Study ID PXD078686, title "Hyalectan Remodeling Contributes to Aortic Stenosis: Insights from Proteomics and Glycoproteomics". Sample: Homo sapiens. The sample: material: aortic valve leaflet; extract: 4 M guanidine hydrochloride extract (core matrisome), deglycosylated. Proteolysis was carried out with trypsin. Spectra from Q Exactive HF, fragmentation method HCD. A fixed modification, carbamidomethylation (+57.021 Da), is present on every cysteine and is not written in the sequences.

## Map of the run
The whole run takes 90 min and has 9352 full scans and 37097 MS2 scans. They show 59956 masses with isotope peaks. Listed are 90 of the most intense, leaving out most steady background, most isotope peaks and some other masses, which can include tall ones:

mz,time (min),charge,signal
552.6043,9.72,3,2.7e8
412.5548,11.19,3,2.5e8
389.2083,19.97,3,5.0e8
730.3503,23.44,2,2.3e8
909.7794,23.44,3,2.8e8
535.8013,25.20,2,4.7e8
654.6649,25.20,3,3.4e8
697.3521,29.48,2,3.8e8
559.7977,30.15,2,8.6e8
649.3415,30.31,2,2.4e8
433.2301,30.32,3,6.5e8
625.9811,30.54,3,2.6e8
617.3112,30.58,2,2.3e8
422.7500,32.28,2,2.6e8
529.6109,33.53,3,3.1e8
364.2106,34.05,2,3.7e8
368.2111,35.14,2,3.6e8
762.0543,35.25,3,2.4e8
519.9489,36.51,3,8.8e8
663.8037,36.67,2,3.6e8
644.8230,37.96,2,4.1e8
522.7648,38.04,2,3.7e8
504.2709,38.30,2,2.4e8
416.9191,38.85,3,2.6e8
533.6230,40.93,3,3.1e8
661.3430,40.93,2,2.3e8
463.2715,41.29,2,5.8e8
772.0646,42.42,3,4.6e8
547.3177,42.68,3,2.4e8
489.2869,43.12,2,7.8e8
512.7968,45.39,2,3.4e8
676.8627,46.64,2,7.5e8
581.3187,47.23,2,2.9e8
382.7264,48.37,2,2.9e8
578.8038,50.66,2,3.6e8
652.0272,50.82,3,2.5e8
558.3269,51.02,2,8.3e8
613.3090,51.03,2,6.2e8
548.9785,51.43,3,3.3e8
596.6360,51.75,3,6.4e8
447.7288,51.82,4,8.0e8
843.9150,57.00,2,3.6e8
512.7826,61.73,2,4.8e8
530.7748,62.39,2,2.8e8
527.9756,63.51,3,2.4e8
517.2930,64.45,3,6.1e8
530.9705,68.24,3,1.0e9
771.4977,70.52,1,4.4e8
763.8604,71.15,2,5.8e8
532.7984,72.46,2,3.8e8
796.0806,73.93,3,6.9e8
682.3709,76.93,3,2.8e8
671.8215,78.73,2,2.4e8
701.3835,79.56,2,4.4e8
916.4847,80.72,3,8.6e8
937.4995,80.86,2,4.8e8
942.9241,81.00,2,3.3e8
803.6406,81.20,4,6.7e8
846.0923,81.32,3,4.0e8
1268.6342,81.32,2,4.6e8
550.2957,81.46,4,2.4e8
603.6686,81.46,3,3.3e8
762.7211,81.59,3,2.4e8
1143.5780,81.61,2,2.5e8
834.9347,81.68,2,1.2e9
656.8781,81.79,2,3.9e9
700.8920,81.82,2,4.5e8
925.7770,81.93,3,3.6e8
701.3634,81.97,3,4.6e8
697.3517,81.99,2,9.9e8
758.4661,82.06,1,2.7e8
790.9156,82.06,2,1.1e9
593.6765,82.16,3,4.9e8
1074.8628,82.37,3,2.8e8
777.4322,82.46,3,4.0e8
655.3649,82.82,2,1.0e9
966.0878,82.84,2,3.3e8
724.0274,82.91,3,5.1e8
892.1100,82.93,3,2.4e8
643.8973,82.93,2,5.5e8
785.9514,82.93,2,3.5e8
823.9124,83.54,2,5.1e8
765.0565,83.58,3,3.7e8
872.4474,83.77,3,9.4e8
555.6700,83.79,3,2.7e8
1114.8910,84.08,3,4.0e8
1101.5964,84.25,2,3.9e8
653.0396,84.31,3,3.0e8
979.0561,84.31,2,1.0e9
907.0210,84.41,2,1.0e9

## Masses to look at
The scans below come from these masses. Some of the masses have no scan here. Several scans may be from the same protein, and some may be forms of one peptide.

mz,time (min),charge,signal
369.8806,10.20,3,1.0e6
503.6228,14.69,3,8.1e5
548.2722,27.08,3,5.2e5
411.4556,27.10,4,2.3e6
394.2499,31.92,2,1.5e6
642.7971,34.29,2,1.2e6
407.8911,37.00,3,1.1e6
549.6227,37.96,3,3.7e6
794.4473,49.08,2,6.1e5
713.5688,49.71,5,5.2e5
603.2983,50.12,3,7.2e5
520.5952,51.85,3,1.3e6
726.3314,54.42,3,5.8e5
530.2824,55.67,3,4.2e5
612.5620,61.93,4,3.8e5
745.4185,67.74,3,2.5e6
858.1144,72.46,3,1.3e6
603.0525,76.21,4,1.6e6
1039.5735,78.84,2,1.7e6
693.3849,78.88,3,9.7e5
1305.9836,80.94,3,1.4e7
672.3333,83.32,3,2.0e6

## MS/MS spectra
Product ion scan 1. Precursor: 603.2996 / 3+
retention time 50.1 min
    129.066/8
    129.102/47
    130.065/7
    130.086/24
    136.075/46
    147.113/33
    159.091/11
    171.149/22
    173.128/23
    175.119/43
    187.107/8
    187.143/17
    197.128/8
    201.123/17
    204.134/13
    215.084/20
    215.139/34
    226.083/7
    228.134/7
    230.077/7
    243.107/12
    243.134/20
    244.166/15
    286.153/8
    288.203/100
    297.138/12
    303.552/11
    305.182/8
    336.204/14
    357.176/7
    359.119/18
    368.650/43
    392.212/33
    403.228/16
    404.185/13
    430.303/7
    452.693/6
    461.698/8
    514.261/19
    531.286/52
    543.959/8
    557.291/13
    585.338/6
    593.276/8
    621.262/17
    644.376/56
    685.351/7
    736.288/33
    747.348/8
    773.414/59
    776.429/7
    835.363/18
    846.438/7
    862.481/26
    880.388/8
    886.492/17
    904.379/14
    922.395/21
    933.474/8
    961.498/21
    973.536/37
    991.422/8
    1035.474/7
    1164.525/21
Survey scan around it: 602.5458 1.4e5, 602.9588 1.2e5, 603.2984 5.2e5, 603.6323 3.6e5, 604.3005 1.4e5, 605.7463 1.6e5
Match: [-17.0265]-QDKEHDVSLEIQDLR
Confidence in the match: 99%
Could also be: nothing close
Source protein: Hyaluronan and proteoglycan link protein 3 (HAPLN3, Q96S86)
Matched peaks: y2 (288.203) | y6 (773.414) | y5 (644.376) | y4 (531.286) | b6++ (368.650) | y1 (175.119) | y8 (973.536) | internal LE-CO (215.139) | b6 (736.288) | internal SL-CO (173.128) | b8 (922.395) | b10 (1164.525) | internal LE (243.134) | y4-NH3 (514.261) | b7 (835.363) | y7 (886.492) | internal SL (201.123) | b5 (621.262) | y3 (403.228) | b8-H2O (904.379) | b8++ (461.698) | internal VS (187.107) | b9 (1035.474) | internal IQD (357.176) | b8-H2O++ (452.693)

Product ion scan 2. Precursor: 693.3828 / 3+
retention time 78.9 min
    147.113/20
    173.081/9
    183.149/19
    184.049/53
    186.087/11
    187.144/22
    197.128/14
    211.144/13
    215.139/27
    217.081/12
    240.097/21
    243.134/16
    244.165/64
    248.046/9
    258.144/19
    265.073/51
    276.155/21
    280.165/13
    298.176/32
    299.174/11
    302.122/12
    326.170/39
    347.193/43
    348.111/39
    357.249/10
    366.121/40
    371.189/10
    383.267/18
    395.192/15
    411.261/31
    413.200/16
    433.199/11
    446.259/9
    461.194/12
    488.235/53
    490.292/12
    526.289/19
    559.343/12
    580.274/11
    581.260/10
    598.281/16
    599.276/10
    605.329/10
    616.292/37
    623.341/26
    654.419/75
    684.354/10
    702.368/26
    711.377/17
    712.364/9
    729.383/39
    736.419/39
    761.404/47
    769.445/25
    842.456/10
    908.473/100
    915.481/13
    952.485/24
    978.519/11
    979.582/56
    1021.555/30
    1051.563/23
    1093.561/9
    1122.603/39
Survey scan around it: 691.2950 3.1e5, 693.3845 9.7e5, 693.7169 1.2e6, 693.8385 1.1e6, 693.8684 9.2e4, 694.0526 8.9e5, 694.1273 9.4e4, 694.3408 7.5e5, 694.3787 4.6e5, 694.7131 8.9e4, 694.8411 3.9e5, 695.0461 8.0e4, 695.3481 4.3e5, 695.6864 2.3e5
Match: ITSEGQILEQPLDPSLIPK
Confidence in the match: 99%
Could also be: nothing close
Source protein: Coiled-coil domain-containing protein 80 (CCDC80, Q76M96)
Matched peaks: y6 (654.419) | y2 (244.165) | y9 (979.582) | b5 (488.235) | b7 (729.383) | internal PLD (326.170) | b6 (616.292) | internal PSL (298.176) | internal PSLI (411.261) | b2 (215.139) | internal PLDPSL (623.341) | y7 (769.445) | a2 (187.144) | y1 (147.113) | b4-H2O (413.200) | b6-H2O (598.281) | b2-H2O (197.128) | internal PSL-H2O (280.165) | y9++ (490.292) | internal GQI (299.174) | b8 (842.456) | internal LEQ (371.189) | y3 (357.249)

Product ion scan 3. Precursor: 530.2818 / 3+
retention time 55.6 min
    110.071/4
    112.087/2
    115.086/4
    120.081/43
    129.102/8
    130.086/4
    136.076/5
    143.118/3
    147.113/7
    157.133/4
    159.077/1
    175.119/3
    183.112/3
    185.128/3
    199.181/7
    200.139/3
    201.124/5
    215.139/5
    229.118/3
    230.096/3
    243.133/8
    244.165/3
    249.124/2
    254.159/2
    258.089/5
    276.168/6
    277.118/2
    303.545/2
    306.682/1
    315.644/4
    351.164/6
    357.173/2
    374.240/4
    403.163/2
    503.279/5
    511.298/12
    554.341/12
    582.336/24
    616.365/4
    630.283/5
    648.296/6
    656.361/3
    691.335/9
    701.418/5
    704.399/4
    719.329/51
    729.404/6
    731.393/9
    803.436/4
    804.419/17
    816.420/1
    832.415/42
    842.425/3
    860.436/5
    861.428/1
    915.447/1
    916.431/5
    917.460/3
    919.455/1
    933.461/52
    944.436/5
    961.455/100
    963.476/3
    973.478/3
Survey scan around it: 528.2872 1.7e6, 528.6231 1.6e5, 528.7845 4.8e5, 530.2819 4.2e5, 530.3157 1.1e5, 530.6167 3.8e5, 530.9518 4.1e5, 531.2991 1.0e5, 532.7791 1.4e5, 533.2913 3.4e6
Match: RIPSGAFEDLENLK
Confidence in the match: 99%
Could also be: nothing close
Source protein: Peroxidasin homolog (PXDN, Q92626)
Matched peaks: immonium F (120.081) | b6 (582.336) | a6 (554.341) | b5 (511.298) | y6 (731.393) | y1-H2O (129.102) | y1 (147.113) | b7 (729.404) | y4 (503.279) | y7 (860.436) | y3 (374.240) | y1-NH3 (130.086) | y5 (616.365) | y7-H2O (842.425) | b3-H2O++ (175.119) | b9 (973.478) | immonium R-NH3 (112.087)

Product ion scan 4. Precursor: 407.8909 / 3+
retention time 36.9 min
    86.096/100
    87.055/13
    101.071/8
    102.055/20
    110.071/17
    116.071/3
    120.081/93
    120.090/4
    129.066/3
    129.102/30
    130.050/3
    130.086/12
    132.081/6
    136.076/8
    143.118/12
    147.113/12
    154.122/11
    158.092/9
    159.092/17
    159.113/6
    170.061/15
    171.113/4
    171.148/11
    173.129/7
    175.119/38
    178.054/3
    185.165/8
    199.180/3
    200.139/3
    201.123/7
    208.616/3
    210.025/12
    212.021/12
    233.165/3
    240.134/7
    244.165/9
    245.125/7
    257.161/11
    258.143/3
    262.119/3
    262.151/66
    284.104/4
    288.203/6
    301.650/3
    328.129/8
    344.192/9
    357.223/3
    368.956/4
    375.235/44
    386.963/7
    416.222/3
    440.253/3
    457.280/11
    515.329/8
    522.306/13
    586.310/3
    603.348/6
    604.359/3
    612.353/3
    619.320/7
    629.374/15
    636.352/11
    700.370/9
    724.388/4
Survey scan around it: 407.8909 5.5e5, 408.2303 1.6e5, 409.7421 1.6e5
Match: KQSLENFLSR
Confidence in the match: 99%
Could also be: nothing close
Source protein: Coiled-coil domain-containing protein 80 (CCDC80, Q76M96)
Matched peaks: immonium L/I (86.096) | b2-H2O++ (120.081) | y2 (262.151) | y3 (375.235) | y1 (175.119) | immonium E (102.055) | y4 (522.306) | immonium N (87.055) | b2 (257.161) | b4 (457.280) | y5 (636.352) | b3 (344.192) | y1-NH3 (158.092) | b6 (700.370) | immonium Q (101.071) | y5-NH3 (619.320) | internal SL (201.123) | internal SL-CO (173.129) | y2-NH3 (245.125) | b2-NH3 (240.134) | y3-H2O (357.223) | internal NF (262.119) | b5 (586.310) | b4-NH3 (440.253)

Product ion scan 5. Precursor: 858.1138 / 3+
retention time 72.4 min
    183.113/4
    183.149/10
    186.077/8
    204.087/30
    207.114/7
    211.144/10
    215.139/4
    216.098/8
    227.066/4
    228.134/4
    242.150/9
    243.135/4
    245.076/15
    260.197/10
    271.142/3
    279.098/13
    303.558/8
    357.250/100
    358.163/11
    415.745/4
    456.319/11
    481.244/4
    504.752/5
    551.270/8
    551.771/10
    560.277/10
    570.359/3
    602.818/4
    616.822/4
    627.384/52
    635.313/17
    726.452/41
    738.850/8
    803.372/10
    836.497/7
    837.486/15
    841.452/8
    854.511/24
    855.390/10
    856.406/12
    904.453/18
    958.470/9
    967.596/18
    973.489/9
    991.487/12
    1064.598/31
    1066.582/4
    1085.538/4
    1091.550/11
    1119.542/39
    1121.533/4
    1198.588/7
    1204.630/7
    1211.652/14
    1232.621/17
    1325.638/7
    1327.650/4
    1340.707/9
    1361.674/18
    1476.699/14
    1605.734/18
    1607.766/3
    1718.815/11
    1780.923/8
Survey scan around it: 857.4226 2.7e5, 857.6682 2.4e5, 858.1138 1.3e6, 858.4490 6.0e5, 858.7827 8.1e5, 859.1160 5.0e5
Match: YDLSRPTASQLEDELQVGNVPLK
Confidence in the match: 99%
Could also be: nothing close
Source protein: Coiled-coil domain-containing protein 80 (CCDC80, Q76M96)
Matched peaks: y3 (357.250) | y6 (627.384) | y7 (726.452) | b10 (1119.542) | y8 (854.511) | b14 (1605.734) | y9 (967.596) | b12 (1361.674) | b8 (904.453) | b11 (1232.621) | b5 (635.313) | y8-NH3 (837.486) | internal ED (245.076) | y11 (1211.652) | b13 (1476.699) | b2 (279.098) | b9 (991.487) | a10 (1091.550) | y4 (456.319) | internal LED (358.163) | b15 (1718.815) | internal PL (211.144) | b10-NH3++ (551.771) | b10++ (560.277) | y2 (260.197) | b14++ (803.372) | internal PL-CO (183.149) | internal QL (242.150) | b17++ (973.489) | y12 (1340.707) | b13++ (738.850) | b10-H2O++ (551.270) | internal SQ (216.098) | a11 (1204.630) | internal ED-H2O (227.066) | internal LE (243.135) | internal LE-CO (215.139) | internal QV (228.134) | b11++ (616.822) | y5 (570.359) | internal VGN (271.142)

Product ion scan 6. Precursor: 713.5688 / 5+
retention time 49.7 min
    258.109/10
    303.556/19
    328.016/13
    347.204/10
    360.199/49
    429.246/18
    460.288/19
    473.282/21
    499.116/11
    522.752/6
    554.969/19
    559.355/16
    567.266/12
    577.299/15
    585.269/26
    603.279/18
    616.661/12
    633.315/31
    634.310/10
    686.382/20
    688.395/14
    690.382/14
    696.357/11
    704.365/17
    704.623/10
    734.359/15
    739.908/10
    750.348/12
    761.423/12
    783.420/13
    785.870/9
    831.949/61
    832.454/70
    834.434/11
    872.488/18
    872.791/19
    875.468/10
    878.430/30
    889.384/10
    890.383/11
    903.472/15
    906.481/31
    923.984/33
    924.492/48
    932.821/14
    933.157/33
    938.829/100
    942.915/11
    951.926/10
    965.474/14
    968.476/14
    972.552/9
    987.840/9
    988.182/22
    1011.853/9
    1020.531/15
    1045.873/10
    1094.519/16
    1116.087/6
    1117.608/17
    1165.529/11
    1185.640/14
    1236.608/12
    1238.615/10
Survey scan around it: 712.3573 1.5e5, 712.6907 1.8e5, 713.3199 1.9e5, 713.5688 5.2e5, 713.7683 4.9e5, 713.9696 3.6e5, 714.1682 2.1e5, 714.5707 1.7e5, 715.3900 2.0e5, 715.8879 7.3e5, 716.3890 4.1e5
Match: PMTTTAFPTTQRPWTPSPSHRPPTTTEVITAR
Confidence in the match: 99%
Could also be: nothing close
Source protein: Coiled-coil domain-containing protein 80 (CCDC80, Q76M96)
Matched peaks: y25+++ (938.829) | y15++ isotope (832.454) | y15++ (831.949) | y17++ isotope (924.492) | y17++ (923.984) | y24+++ (906.481) | b6-H2O (585.269) | y26+++ isotope (988.182) | y4 (460.288) | y23+++ (872.791) | y15+++ (554.969) | b6 (603.279) | y8-H2O (872.488) | y5 (559.355) | y6 (688.395) | y11 (1185.640) | y14++ (783.420) | b7 (750.348) | y16++ (875.468) | b22++ (1238.615) | y3 (347.204) | y13++ (739.908) | y26+++ (987.840) | y20++ (1116.087)

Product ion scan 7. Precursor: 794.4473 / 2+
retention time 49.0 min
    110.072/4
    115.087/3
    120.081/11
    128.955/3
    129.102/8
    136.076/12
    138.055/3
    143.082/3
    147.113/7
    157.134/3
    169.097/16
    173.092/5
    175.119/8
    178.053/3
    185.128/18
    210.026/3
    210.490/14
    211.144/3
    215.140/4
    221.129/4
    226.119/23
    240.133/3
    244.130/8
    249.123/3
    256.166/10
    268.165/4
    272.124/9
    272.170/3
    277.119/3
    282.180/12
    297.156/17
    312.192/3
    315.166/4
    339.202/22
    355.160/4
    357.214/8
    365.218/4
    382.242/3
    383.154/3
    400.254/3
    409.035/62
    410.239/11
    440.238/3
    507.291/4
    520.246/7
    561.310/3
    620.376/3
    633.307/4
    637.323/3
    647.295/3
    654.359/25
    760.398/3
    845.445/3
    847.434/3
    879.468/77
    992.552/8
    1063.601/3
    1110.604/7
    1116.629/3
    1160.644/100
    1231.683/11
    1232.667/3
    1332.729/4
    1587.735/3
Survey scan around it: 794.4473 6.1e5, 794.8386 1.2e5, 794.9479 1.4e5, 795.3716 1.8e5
Match: LAATAPALPQPPSTPR
Confidence in the match: 99%
Could also be: nothing close
Source protein: Coiled-coil domain-containing protein 80 (CCDC80, Q76M96)
Matched peaks: y11 (1160.644) | y8 (879.468) | y6 (654.359) | internal PQ (226.119) | b4-H2O (339.202) | b2 (185.128) | internal AP (169.097) | internal PAL (282.180) | y12 (1231.683) | b5-H2O (410.239) | b3 (256.166) | b4 (357.214) | internal AAT (244.130) | y9 (992.552) | y1 (175.119) | internal AT (173.092) | internal AATA (315.166) | b6-H2O (507.291) | y13 (1332.729) | y8++ (440.238) | internal LP (211.144) | a2 (157.134) | y10 (1063.601) | internal AA (143.082) | y2 (272.170) | internal AA-CO (115.087) | internal APA (240.133)

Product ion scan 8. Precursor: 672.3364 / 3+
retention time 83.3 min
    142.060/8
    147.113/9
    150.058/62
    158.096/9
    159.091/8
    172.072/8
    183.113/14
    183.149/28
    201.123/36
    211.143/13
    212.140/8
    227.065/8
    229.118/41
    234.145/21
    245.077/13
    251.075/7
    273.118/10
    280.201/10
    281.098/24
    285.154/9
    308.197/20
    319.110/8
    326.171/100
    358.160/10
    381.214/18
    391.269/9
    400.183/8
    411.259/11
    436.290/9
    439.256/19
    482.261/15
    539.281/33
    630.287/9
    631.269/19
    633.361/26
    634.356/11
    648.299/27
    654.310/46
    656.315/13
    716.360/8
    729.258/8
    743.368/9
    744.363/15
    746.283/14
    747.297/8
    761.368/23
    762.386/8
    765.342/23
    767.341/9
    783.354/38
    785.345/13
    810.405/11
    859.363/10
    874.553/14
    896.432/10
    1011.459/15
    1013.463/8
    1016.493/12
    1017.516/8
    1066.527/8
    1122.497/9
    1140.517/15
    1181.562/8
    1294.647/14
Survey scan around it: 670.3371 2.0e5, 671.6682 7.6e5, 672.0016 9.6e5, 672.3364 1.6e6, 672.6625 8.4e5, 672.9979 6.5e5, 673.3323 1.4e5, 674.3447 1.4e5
Match: FSNQKDIANYALSCNLR selected as M+1
Confidence in the match: 40%
Could also be: nothing close
Source protein: Cilia- and flagella-associated protein 43 (CFAP43, Q8NDM7), if the peptide is right
Matched peaks: y11 (1294.647) | b10 (1181.562) | y6 (762.386)

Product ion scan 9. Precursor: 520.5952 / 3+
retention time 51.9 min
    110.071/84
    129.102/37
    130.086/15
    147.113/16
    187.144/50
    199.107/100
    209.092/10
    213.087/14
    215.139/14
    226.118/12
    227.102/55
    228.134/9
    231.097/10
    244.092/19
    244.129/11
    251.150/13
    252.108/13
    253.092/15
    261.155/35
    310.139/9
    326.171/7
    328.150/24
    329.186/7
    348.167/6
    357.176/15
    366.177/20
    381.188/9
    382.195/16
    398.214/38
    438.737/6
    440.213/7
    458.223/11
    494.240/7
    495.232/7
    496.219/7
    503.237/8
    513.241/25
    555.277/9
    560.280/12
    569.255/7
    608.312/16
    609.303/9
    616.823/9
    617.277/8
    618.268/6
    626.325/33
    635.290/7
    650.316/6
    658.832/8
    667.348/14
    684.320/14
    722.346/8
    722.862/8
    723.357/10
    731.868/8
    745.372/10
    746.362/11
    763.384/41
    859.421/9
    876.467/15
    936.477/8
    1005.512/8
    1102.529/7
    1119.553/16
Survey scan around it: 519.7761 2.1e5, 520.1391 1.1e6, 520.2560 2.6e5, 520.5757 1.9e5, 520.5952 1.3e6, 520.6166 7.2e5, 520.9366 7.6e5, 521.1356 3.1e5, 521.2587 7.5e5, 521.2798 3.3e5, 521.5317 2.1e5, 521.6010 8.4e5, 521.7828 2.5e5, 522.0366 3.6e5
Match: EPTLNKVLDACDGK
Confidence in the match: 85%
Could also be: nothing close
Source protein: Cilia- and flagella-associated protein 43 (CFAP43, Q8NDM7)
Matched peaks: a2 (199.107) | b2 (227.102) | y1-H2O (129.102) | b3 (328.150) | y10 (1119.553) | y1 (147.113) | y11-NH3++ (608.312) | y1-NH3 (130.086) | y12++ (667.348) | y10++ (560.280) | y4-H2O++ (231.097) | b2-H2O (209.092) | b3-H2O (310.139) | y11++ (616.823) | b5 (555.277) | y12-NH3++ (658.832) | y9 (1005.512) | y10-NH3 (1102.529) | internal TLN (329.186)

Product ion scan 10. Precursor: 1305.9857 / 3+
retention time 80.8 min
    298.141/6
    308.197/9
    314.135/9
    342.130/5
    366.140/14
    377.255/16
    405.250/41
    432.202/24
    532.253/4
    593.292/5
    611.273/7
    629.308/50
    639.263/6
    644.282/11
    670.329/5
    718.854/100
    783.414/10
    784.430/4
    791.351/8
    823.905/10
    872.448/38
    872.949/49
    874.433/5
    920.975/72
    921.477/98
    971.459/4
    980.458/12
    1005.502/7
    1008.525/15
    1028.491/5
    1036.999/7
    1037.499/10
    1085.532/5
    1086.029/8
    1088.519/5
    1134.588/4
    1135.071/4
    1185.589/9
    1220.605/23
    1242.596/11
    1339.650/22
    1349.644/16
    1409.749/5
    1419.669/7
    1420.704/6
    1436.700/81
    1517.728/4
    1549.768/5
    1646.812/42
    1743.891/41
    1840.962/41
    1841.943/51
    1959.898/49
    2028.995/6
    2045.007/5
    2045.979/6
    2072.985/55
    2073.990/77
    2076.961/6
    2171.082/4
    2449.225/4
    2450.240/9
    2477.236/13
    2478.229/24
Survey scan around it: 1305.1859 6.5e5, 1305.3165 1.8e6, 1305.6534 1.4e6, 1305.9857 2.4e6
Match: PRPTPSFPQPDEPAEPTDLPPPLPPGPPSIFPDCPR selected as M+3
Confidence in the match: 90%
Could also be: nothing close
Matched peaks: y13++ (718.854) | y17++ isotope (921.477) | y13 (1436.700) | b19 isotope (2073.990) | y17++ (920.975) | b19 (2072.985) | y16++ isotope (872.949) | b18 (1959.898) | internal LPPP (405.250) | y17 (1840.962) | y16 (1743.891) | y16++ (872.448) | b23 isotope (2478.229) | y3 (432.202) | b11 (1220.605) | y12 (1339.650) | b12 (1349.644) | b9 (1008.525) | b23 (2477.236) | b18++ (980.458) | y11 (1242.596) | y5 (644.282) | b19++ isotope (1037.499) | b7 (783.414) | y5-NH3++ (314.135) | y23-H2O isotope (2450.240) | internal LPP (308.197) | y6 (791.351) | b20++ isotope (1086.029) | y13-NH3 (1419.669) | b19++ (1036.999) | internal EPA (298.141) | internal PDEPAE (639.263) | internal PDE (342.130) | y10++ (593.292) | y9 (1088.519) | b19-NH3++ (1028.491) | b20++ (1085.532) | y12++ (670.329) | a19 (2045.007) | y14 (1549.768) | b14 (1517.728) | y23-H2O (2449.225) | b18-H2O++ (971.459)

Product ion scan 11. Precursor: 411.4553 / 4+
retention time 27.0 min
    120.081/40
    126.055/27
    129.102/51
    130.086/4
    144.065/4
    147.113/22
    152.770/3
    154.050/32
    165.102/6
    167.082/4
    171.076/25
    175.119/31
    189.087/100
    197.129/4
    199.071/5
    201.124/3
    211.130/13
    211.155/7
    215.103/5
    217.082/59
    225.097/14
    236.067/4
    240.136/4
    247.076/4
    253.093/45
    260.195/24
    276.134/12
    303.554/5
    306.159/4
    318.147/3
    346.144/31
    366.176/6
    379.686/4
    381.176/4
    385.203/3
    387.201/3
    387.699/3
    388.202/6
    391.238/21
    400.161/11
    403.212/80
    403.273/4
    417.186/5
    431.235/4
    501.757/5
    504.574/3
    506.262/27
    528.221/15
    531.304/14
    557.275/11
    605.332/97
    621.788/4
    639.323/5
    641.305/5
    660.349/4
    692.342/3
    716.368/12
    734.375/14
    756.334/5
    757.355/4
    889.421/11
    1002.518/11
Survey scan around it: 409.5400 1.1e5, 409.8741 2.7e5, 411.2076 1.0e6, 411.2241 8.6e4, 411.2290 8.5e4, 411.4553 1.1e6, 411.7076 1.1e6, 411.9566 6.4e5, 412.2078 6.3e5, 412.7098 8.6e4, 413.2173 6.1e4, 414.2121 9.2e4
Match: IDHFQLDNEKPMR
Confidence in the match: 99%
Could also be: nothing close
Source protein: Coiled-coil domain-containing protein 80 (CCDC80, Q76M96)
Matched peaks: y3 (403.212) | immonium F (120.081) | y1 (175.119) | internal DHFQ (528.221) | y4 (531.304) | y9-NH3++ (557.275) | internal DHF (400.161) | y7 (889.421) | y8 (1002.518) | b3 (366.176) | y10++ (639.323) | b5 (641.305) | y8++ (501.757) | y2 (306.159) | y5 (660.349) | y6++ (387.699) | y3-H2O (385.203) | a2 (201.124)
Apparently also in the isolation window: SEVDMLK (2+, m/z 411.21): y1 (147.113) | b2 (217.082) | y2 (260.195) | y3 (391.238) | y4 (506.262) | y5 (605.332) | y6 (734.375)

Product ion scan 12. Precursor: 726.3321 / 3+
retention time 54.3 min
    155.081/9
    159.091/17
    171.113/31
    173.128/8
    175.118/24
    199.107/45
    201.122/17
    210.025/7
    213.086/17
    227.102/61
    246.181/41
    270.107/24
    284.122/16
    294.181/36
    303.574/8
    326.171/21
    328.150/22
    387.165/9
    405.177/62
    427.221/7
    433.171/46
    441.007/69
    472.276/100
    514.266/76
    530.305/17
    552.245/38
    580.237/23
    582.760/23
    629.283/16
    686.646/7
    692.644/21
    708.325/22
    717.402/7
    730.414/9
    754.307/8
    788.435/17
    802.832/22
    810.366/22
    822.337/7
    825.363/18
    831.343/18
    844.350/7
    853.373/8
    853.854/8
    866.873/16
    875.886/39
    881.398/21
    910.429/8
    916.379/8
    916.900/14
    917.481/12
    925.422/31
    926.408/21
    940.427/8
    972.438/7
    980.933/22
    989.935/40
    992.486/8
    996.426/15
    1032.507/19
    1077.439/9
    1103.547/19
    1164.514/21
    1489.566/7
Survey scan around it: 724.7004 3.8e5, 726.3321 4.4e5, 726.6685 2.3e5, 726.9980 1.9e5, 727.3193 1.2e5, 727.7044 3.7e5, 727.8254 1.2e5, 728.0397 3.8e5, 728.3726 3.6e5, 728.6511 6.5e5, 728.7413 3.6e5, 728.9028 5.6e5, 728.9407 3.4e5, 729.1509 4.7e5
Match: TPEVTCVVVDVSHEDPEVK, carrying a potassium ion in place of a proton (+37.956 Da) at an undetermined site
Confidence in the match: 40%
Could also be: nothing close
Source protein: Immunoglobulin gamma-1 heavy chain (P0DOX5) (or a close relative), if the peptide is right
Matched peaks: y4 (472.276) | b2 (199.107) | y2 (246.181) | y17++ (989.935) | y15++ (875.886) | y16++ (925.422) | a2 (171.113) | y17-H2O++ (980.933) | b3 (328.150) | internal PEV (326.171) | y14++ (825.363) | y15-H2O++ (866.873) | y16-NH3++ (916.900) | y8 (940.427) | b4 (427.221) | b15-H2O++ (844.350)

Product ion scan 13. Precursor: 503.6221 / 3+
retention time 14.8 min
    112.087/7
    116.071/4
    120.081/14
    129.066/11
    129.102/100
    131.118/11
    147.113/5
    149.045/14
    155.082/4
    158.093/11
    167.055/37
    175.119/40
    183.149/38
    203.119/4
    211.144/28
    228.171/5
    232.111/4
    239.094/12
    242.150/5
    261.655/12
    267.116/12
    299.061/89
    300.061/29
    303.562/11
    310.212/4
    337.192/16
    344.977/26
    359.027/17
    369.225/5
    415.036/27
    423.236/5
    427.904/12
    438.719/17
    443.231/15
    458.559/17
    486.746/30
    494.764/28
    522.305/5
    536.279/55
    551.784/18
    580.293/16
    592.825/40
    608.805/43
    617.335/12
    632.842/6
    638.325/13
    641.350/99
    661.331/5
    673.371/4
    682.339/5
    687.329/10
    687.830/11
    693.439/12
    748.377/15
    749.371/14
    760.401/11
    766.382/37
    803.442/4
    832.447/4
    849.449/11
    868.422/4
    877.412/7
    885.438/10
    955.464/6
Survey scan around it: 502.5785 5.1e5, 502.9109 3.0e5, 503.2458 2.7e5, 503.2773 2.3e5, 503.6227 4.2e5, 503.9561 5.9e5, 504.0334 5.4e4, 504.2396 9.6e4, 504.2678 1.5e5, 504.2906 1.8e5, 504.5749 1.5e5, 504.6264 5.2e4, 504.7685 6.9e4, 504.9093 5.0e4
Match: KVPLVSPDSSRPAR
Confidence in the match: 99%
Could also be: nothing close
Source protein: Coiled-coil domain-containing protein 80 (CCDC80, Q76M96)
Matched peaks: y12++ (641.350) | y10++ (536.279) | y1 (175.119) | y11++ (592.825) | y9++ (486.746) | b2-NH3 (211.144) | y6++ (337.192) | y8++ (443.231) | y12+++ (427.904) | y1-NH3 (158.093) | immonium R-NH3 (112.087) | y9-NH3 (955.464) | y12-NH3++ (632.842) | b2 (228.171) | internal VPL (310.212) | y8-NH3 (868.422) | y6 (673.371)

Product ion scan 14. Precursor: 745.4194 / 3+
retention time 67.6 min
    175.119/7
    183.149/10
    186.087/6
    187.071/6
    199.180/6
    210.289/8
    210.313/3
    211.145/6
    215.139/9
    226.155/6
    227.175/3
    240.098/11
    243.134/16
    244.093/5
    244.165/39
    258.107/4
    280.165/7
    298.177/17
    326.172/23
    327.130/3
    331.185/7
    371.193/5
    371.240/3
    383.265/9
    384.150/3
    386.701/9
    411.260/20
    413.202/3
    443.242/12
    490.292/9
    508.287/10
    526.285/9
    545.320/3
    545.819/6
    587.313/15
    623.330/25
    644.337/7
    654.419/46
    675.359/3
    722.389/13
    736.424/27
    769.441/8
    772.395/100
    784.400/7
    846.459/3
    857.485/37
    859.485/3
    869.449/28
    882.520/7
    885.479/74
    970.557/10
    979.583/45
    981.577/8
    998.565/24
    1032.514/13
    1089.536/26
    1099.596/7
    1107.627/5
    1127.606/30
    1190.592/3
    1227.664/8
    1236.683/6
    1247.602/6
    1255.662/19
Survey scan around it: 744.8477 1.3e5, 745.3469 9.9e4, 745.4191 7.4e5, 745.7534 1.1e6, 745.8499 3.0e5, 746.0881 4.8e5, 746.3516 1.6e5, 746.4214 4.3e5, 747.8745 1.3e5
Compared with scan 2, the neutral mass is about 156.11 Da heavier. Shared peaks include that scan's y2, y6, y7, y9 and y9++. Moved by the same mass: scan 2's b2 to 371.240 (b3 here), b5 to 644.337 (b6 here), b6 to 772.395 (b7 here), b7 to 885.479 (b8 here), b8 to 998.565 (b9 here).
Match: RITSEGQILEQPLDPSLIPK
Confidence in the match: 99%
Could also be: nothing close
Source protein: Coiled-coil domain-containing protein 80 (CCDC80, Q76M96)
Matched peaks: b7 (772.395) | b8 (885.479) | y6 (654.419) | y9 (979.583) | y2 (244.165) | a8 (857.485) | b10 (1127.606) | b9 (998.565) | internal PLD (326.172) | internal PSLI (411.260) | b11 (1255.662) | internal PSL (298.177) | internal LE (243.134) | b5 (587.313) | b8++ (443.242) | internal EQ-H2O (240.098) | internal PL-CO (183.149) | internal IT (215.139) | y9++ (490.292) | b7++ (386.701) | y7 (769.441) | a11 (1227.664) | y8 (882.520) | internal PSL-H2O (280.165) | b6 (644.337) | y2-H2O (226.155) | internal IL-CO (199.180) | y11 (1236.683) | internal GQ (186.087) | internal EG (187.071) | internal PL (211.145) | y10 (1107.627) | internal LEQ (371.193) | internal EQ (258.107) | y10-H2O++ (545.320) | b3 (371.240) | internal LDPS (413.202) | internal IL (227.175)
Apparently also in the isolation window: GGEGTGYFVDFSVR (2+, m/z 745.85): y1 (175.119) | b3 (244.093) | y4 (508.287) | y7 (869.449) | y8 (1032.514) | y9 (1089.536) | y11 (1247.602)

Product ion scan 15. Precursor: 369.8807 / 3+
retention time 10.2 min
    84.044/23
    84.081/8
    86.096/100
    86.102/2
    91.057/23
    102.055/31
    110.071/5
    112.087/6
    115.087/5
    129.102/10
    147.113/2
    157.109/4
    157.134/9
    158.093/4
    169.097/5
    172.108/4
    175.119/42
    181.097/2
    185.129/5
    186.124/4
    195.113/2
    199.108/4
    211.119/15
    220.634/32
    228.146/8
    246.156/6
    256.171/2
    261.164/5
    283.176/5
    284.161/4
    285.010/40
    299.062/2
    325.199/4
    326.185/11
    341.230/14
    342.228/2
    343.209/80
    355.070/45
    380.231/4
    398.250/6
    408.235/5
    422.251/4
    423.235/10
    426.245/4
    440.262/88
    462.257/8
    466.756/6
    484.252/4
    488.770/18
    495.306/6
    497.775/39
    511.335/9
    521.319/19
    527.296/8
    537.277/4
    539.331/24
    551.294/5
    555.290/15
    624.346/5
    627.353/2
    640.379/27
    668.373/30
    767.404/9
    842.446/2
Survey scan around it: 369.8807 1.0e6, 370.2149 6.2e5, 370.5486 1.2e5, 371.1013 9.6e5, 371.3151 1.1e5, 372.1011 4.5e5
Match: LARPTEPPAR
Confidence in the match: 99%
Could also be: nothing close
Source protein: Coiled-coil domain-containing protein 80 (CCDC80, Q76M96)
Matched peaks: immonium L/I (86.096) | y4 (440.262) | y3 (343.209) | y1 (175.119) | y9++ (497.775) | y4++ (220.634) | immonium E (102.055) | b6 (668.373) | a6 (640.379) | b5 (539.331) | immonium E-H2O (84.044) | b5-H2O (521.319) | y9-H2O++ (488.770) | b3 (341.230) | y3-NH3 (326.185) | y4-NH3 (423.235) | a2 (157.134) | a5 (511.335) | y7 (767.404) | y2-H2O (228.146) | y8++ (462.257) | y2 (246.156) | immonium R-NH3 (112.087) | b5-H2O++ (261.164) | y5-H2O (551.294) | b2 (185.129) | internal PA (169.097) | y1-NH3 (158.093) | y1-H2O (157.109) | y4-H2O (422.251) | y3++ (172.108) | internal RPTE (484.252) | y3-H2O (325.199) | internal ARPT (426.245) | internal PT (199.108) | internal PT-H2O (181.097) | internal PP (195.113)

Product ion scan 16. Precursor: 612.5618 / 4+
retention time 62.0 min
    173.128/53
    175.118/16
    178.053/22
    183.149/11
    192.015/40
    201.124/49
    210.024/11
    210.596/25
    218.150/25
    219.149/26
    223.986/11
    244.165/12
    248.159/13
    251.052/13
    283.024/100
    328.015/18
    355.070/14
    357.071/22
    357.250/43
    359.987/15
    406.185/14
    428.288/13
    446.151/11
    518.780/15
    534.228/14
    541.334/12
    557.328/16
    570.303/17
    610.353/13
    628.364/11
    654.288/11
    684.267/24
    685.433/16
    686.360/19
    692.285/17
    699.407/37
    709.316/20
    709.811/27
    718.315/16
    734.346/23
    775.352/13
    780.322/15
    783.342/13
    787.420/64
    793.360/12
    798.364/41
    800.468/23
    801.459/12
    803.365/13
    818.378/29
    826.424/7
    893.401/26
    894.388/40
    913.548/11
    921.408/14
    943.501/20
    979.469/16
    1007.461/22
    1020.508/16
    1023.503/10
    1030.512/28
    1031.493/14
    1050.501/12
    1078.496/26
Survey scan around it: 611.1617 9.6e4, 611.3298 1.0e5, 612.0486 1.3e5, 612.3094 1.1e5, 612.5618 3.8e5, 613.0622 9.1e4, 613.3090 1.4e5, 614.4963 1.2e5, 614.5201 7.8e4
Match: KDALLSALSIQNYHLECNETK
Confidence in the match: 90%
Could also be: nothing close
Source protein: Spectrin beta chain, non-erythrocytic 1 (SPTBN1, Q01082)
Matched peaks: b7 (699.407) | y13++ (818.378) | y11-NH3++ (709.811) | y7 (893.401) | y11-H2O++ (709.316) | y11++ (718.315) | y6 (780.322) | b6-H2O (610.353) | y2 (248.159) | b5 (541.334) | y10++ (654.288) | b6 (628.364)

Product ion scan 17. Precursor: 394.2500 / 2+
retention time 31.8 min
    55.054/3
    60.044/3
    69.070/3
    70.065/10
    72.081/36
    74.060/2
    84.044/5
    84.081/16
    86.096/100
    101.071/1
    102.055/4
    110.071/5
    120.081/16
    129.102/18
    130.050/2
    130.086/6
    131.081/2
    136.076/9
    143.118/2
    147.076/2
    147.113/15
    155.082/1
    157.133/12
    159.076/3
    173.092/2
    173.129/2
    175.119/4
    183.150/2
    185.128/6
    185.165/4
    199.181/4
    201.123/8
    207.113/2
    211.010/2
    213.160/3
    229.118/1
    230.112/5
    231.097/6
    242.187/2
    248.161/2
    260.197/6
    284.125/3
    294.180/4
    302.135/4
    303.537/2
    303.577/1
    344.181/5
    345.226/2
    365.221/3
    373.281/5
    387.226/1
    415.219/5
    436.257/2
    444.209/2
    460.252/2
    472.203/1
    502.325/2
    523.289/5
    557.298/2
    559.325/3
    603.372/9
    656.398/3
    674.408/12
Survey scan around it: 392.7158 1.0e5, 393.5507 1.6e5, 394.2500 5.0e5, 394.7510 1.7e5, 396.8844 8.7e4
Match: IATELLK
Confidence in the match: 99%
Could also be: nothing close
Source protein: Peroxidasin homolog (PXDN, Q92626)
Matched peaks: immonium L/I (86.096) | y1-H2O (129.102) | immonium K-NH3 (84.081) | y1 (147.113) | a2 (157.133) | y6 (674.408) | y5 (603.372) | y2 (260.197) | b2 (185.128) | y1-NH3 (130.086) | internal TE (231.097) | internal TEL (344.181) | immonium E-H2O (84.044) | b4 (415.219) | y3 (373.281) | internal ATE (302.135) | immonium E (102.055) | y6-H2O (656.398) | internal ATE-H2O (284.125) | y4 (502.325) | immonium T (74.060) | y2-H2O (242.187) | internal AT (173.092) | internal AT-H2O (155.082) | a4 (387.226)

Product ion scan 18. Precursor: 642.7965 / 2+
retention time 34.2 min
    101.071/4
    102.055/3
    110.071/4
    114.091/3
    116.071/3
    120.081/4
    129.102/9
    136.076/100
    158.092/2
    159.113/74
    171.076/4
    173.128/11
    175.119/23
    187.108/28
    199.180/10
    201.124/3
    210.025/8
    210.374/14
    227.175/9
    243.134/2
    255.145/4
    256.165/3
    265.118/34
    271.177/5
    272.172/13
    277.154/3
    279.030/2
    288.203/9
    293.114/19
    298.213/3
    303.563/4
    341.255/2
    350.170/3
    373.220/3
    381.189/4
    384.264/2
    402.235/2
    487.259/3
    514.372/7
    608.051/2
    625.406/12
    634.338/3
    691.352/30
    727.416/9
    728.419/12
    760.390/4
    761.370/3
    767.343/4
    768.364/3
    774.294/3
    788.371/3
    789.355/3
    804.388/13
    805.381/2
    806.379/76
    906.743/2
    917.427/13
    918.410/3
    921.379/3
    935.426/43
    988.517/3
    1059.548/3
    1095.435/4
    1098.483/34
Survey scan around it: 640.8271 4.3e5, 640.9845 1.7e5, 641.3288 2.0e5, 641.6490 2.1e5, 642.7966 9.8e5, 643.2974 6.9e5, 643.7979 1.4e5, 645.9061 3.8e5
Match: SVYEN[+0.9840]GFNTPR
Confidence in the match: 99%
Could also be: nothing close
Source protein: Peroxidasin homolog (PXDN, Q92626)
Matched peaks: immonium Y (136.076) | y7 (806.379) | a2 (159.113) | y8 (935.426) | y9 (1098.483) | internal YE-CO (265.118) | y6 (691.352) | b2 (187.108) | y1 (175.119) | internal YE (293.114) | y2 (272.172) | immonium F (120.081) | y2-NH3 (255.145) | y4 (487.259) | b3 (350.170) | y7-NH3 (789.355) | immonium E (102.055) | y7-H2O (788.371) | y3 (373.220) | y1-NH3 (158.092)

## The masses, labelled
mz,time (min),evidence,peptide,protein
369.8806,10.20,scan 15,LARPTEPPAR,CCDC80
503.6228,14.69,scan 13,KVPLVSPDSSRPAR,CCDC80
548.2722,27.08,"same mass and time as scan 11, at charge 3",IDHFQLDNEKPMR,CCDC80
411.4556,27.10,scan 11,IDHFQLDNEKPMR,CCDC80
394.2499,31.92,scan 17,IATELLK,PXDN
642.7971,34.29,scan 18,SVYEN[+0.9840]GFNTPR,PXDN
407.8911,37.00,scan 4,KQSLENFLSR,CCDC80
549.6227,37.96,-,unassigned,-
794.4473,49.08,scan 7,LAATAPALPQPPSTPR,CCDC80
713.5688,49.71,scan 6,PMTTTAFPTTQRPWTPSPSHRPPTTTEVITAR,CCDC80
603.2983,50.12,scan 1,[-17.0265]-QDKEHDVSLEIQDLR,HAPLN3
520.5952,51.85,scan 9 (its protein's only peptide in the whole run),EPTLNKVLDACDGK,CFAP43 (rests on one peptide)
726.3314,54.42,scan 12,TPEVTCVVVDVSHEDPEVK with a potassium ion in place of a proton (+37.956 Da) (unlocalised) (only a guess),"Immunoglobulin gamma-1 heavy chain (P0DOX5) (or a close relative), if the peptide is right"
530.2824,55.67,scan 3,RIPSGAFEDLENLK,PXDN
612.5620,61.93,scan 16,KDALLSALSIQNYHLECNETK,SPTBN1
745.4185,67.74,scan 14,RITSEGQILEQPLDPSLIPK,CCDC80
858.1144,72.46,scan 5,YDLSRPTASQLEDELQVGNVPLK,CCDC80
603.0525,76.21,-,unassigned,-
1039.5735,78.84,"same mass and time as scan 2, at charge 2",ITSEGQILEQPLDPSLIPK,CCDC80
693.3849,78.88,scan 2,ITSEGQILEQPLDPSLIPK,CCDC80
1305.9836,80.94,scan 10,PRPTPSFPQPDEPAEPTDLPPPLPPGPPSIFPDCPR selected as M+3,-
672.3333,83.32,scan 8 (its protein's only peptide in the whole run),FSNQKDIANYALSCNLR selected as M+1 (only a guess),"CFAP43, if the peptide is right (rests on one peptide)"

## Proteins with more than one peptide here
- Scans 2, 4, 5, 6, 7, 11, 13, 14 and 15: 9 peptides of Coiled-coil domain-containing protein 80 (CCDC80, Q76M96). These scans cover residues 37-50, 85-94, 202-221, 334-349, 375-406, 510-532, 673-685 and 765-774 of its 950 residues.
- Scans 3, 17 and 18: 3 peptides of Peroxidasin homolog (PXDN, Q92626). These scans cover residues 100-113, 769-779 and 998-1004 of its 1479 residues.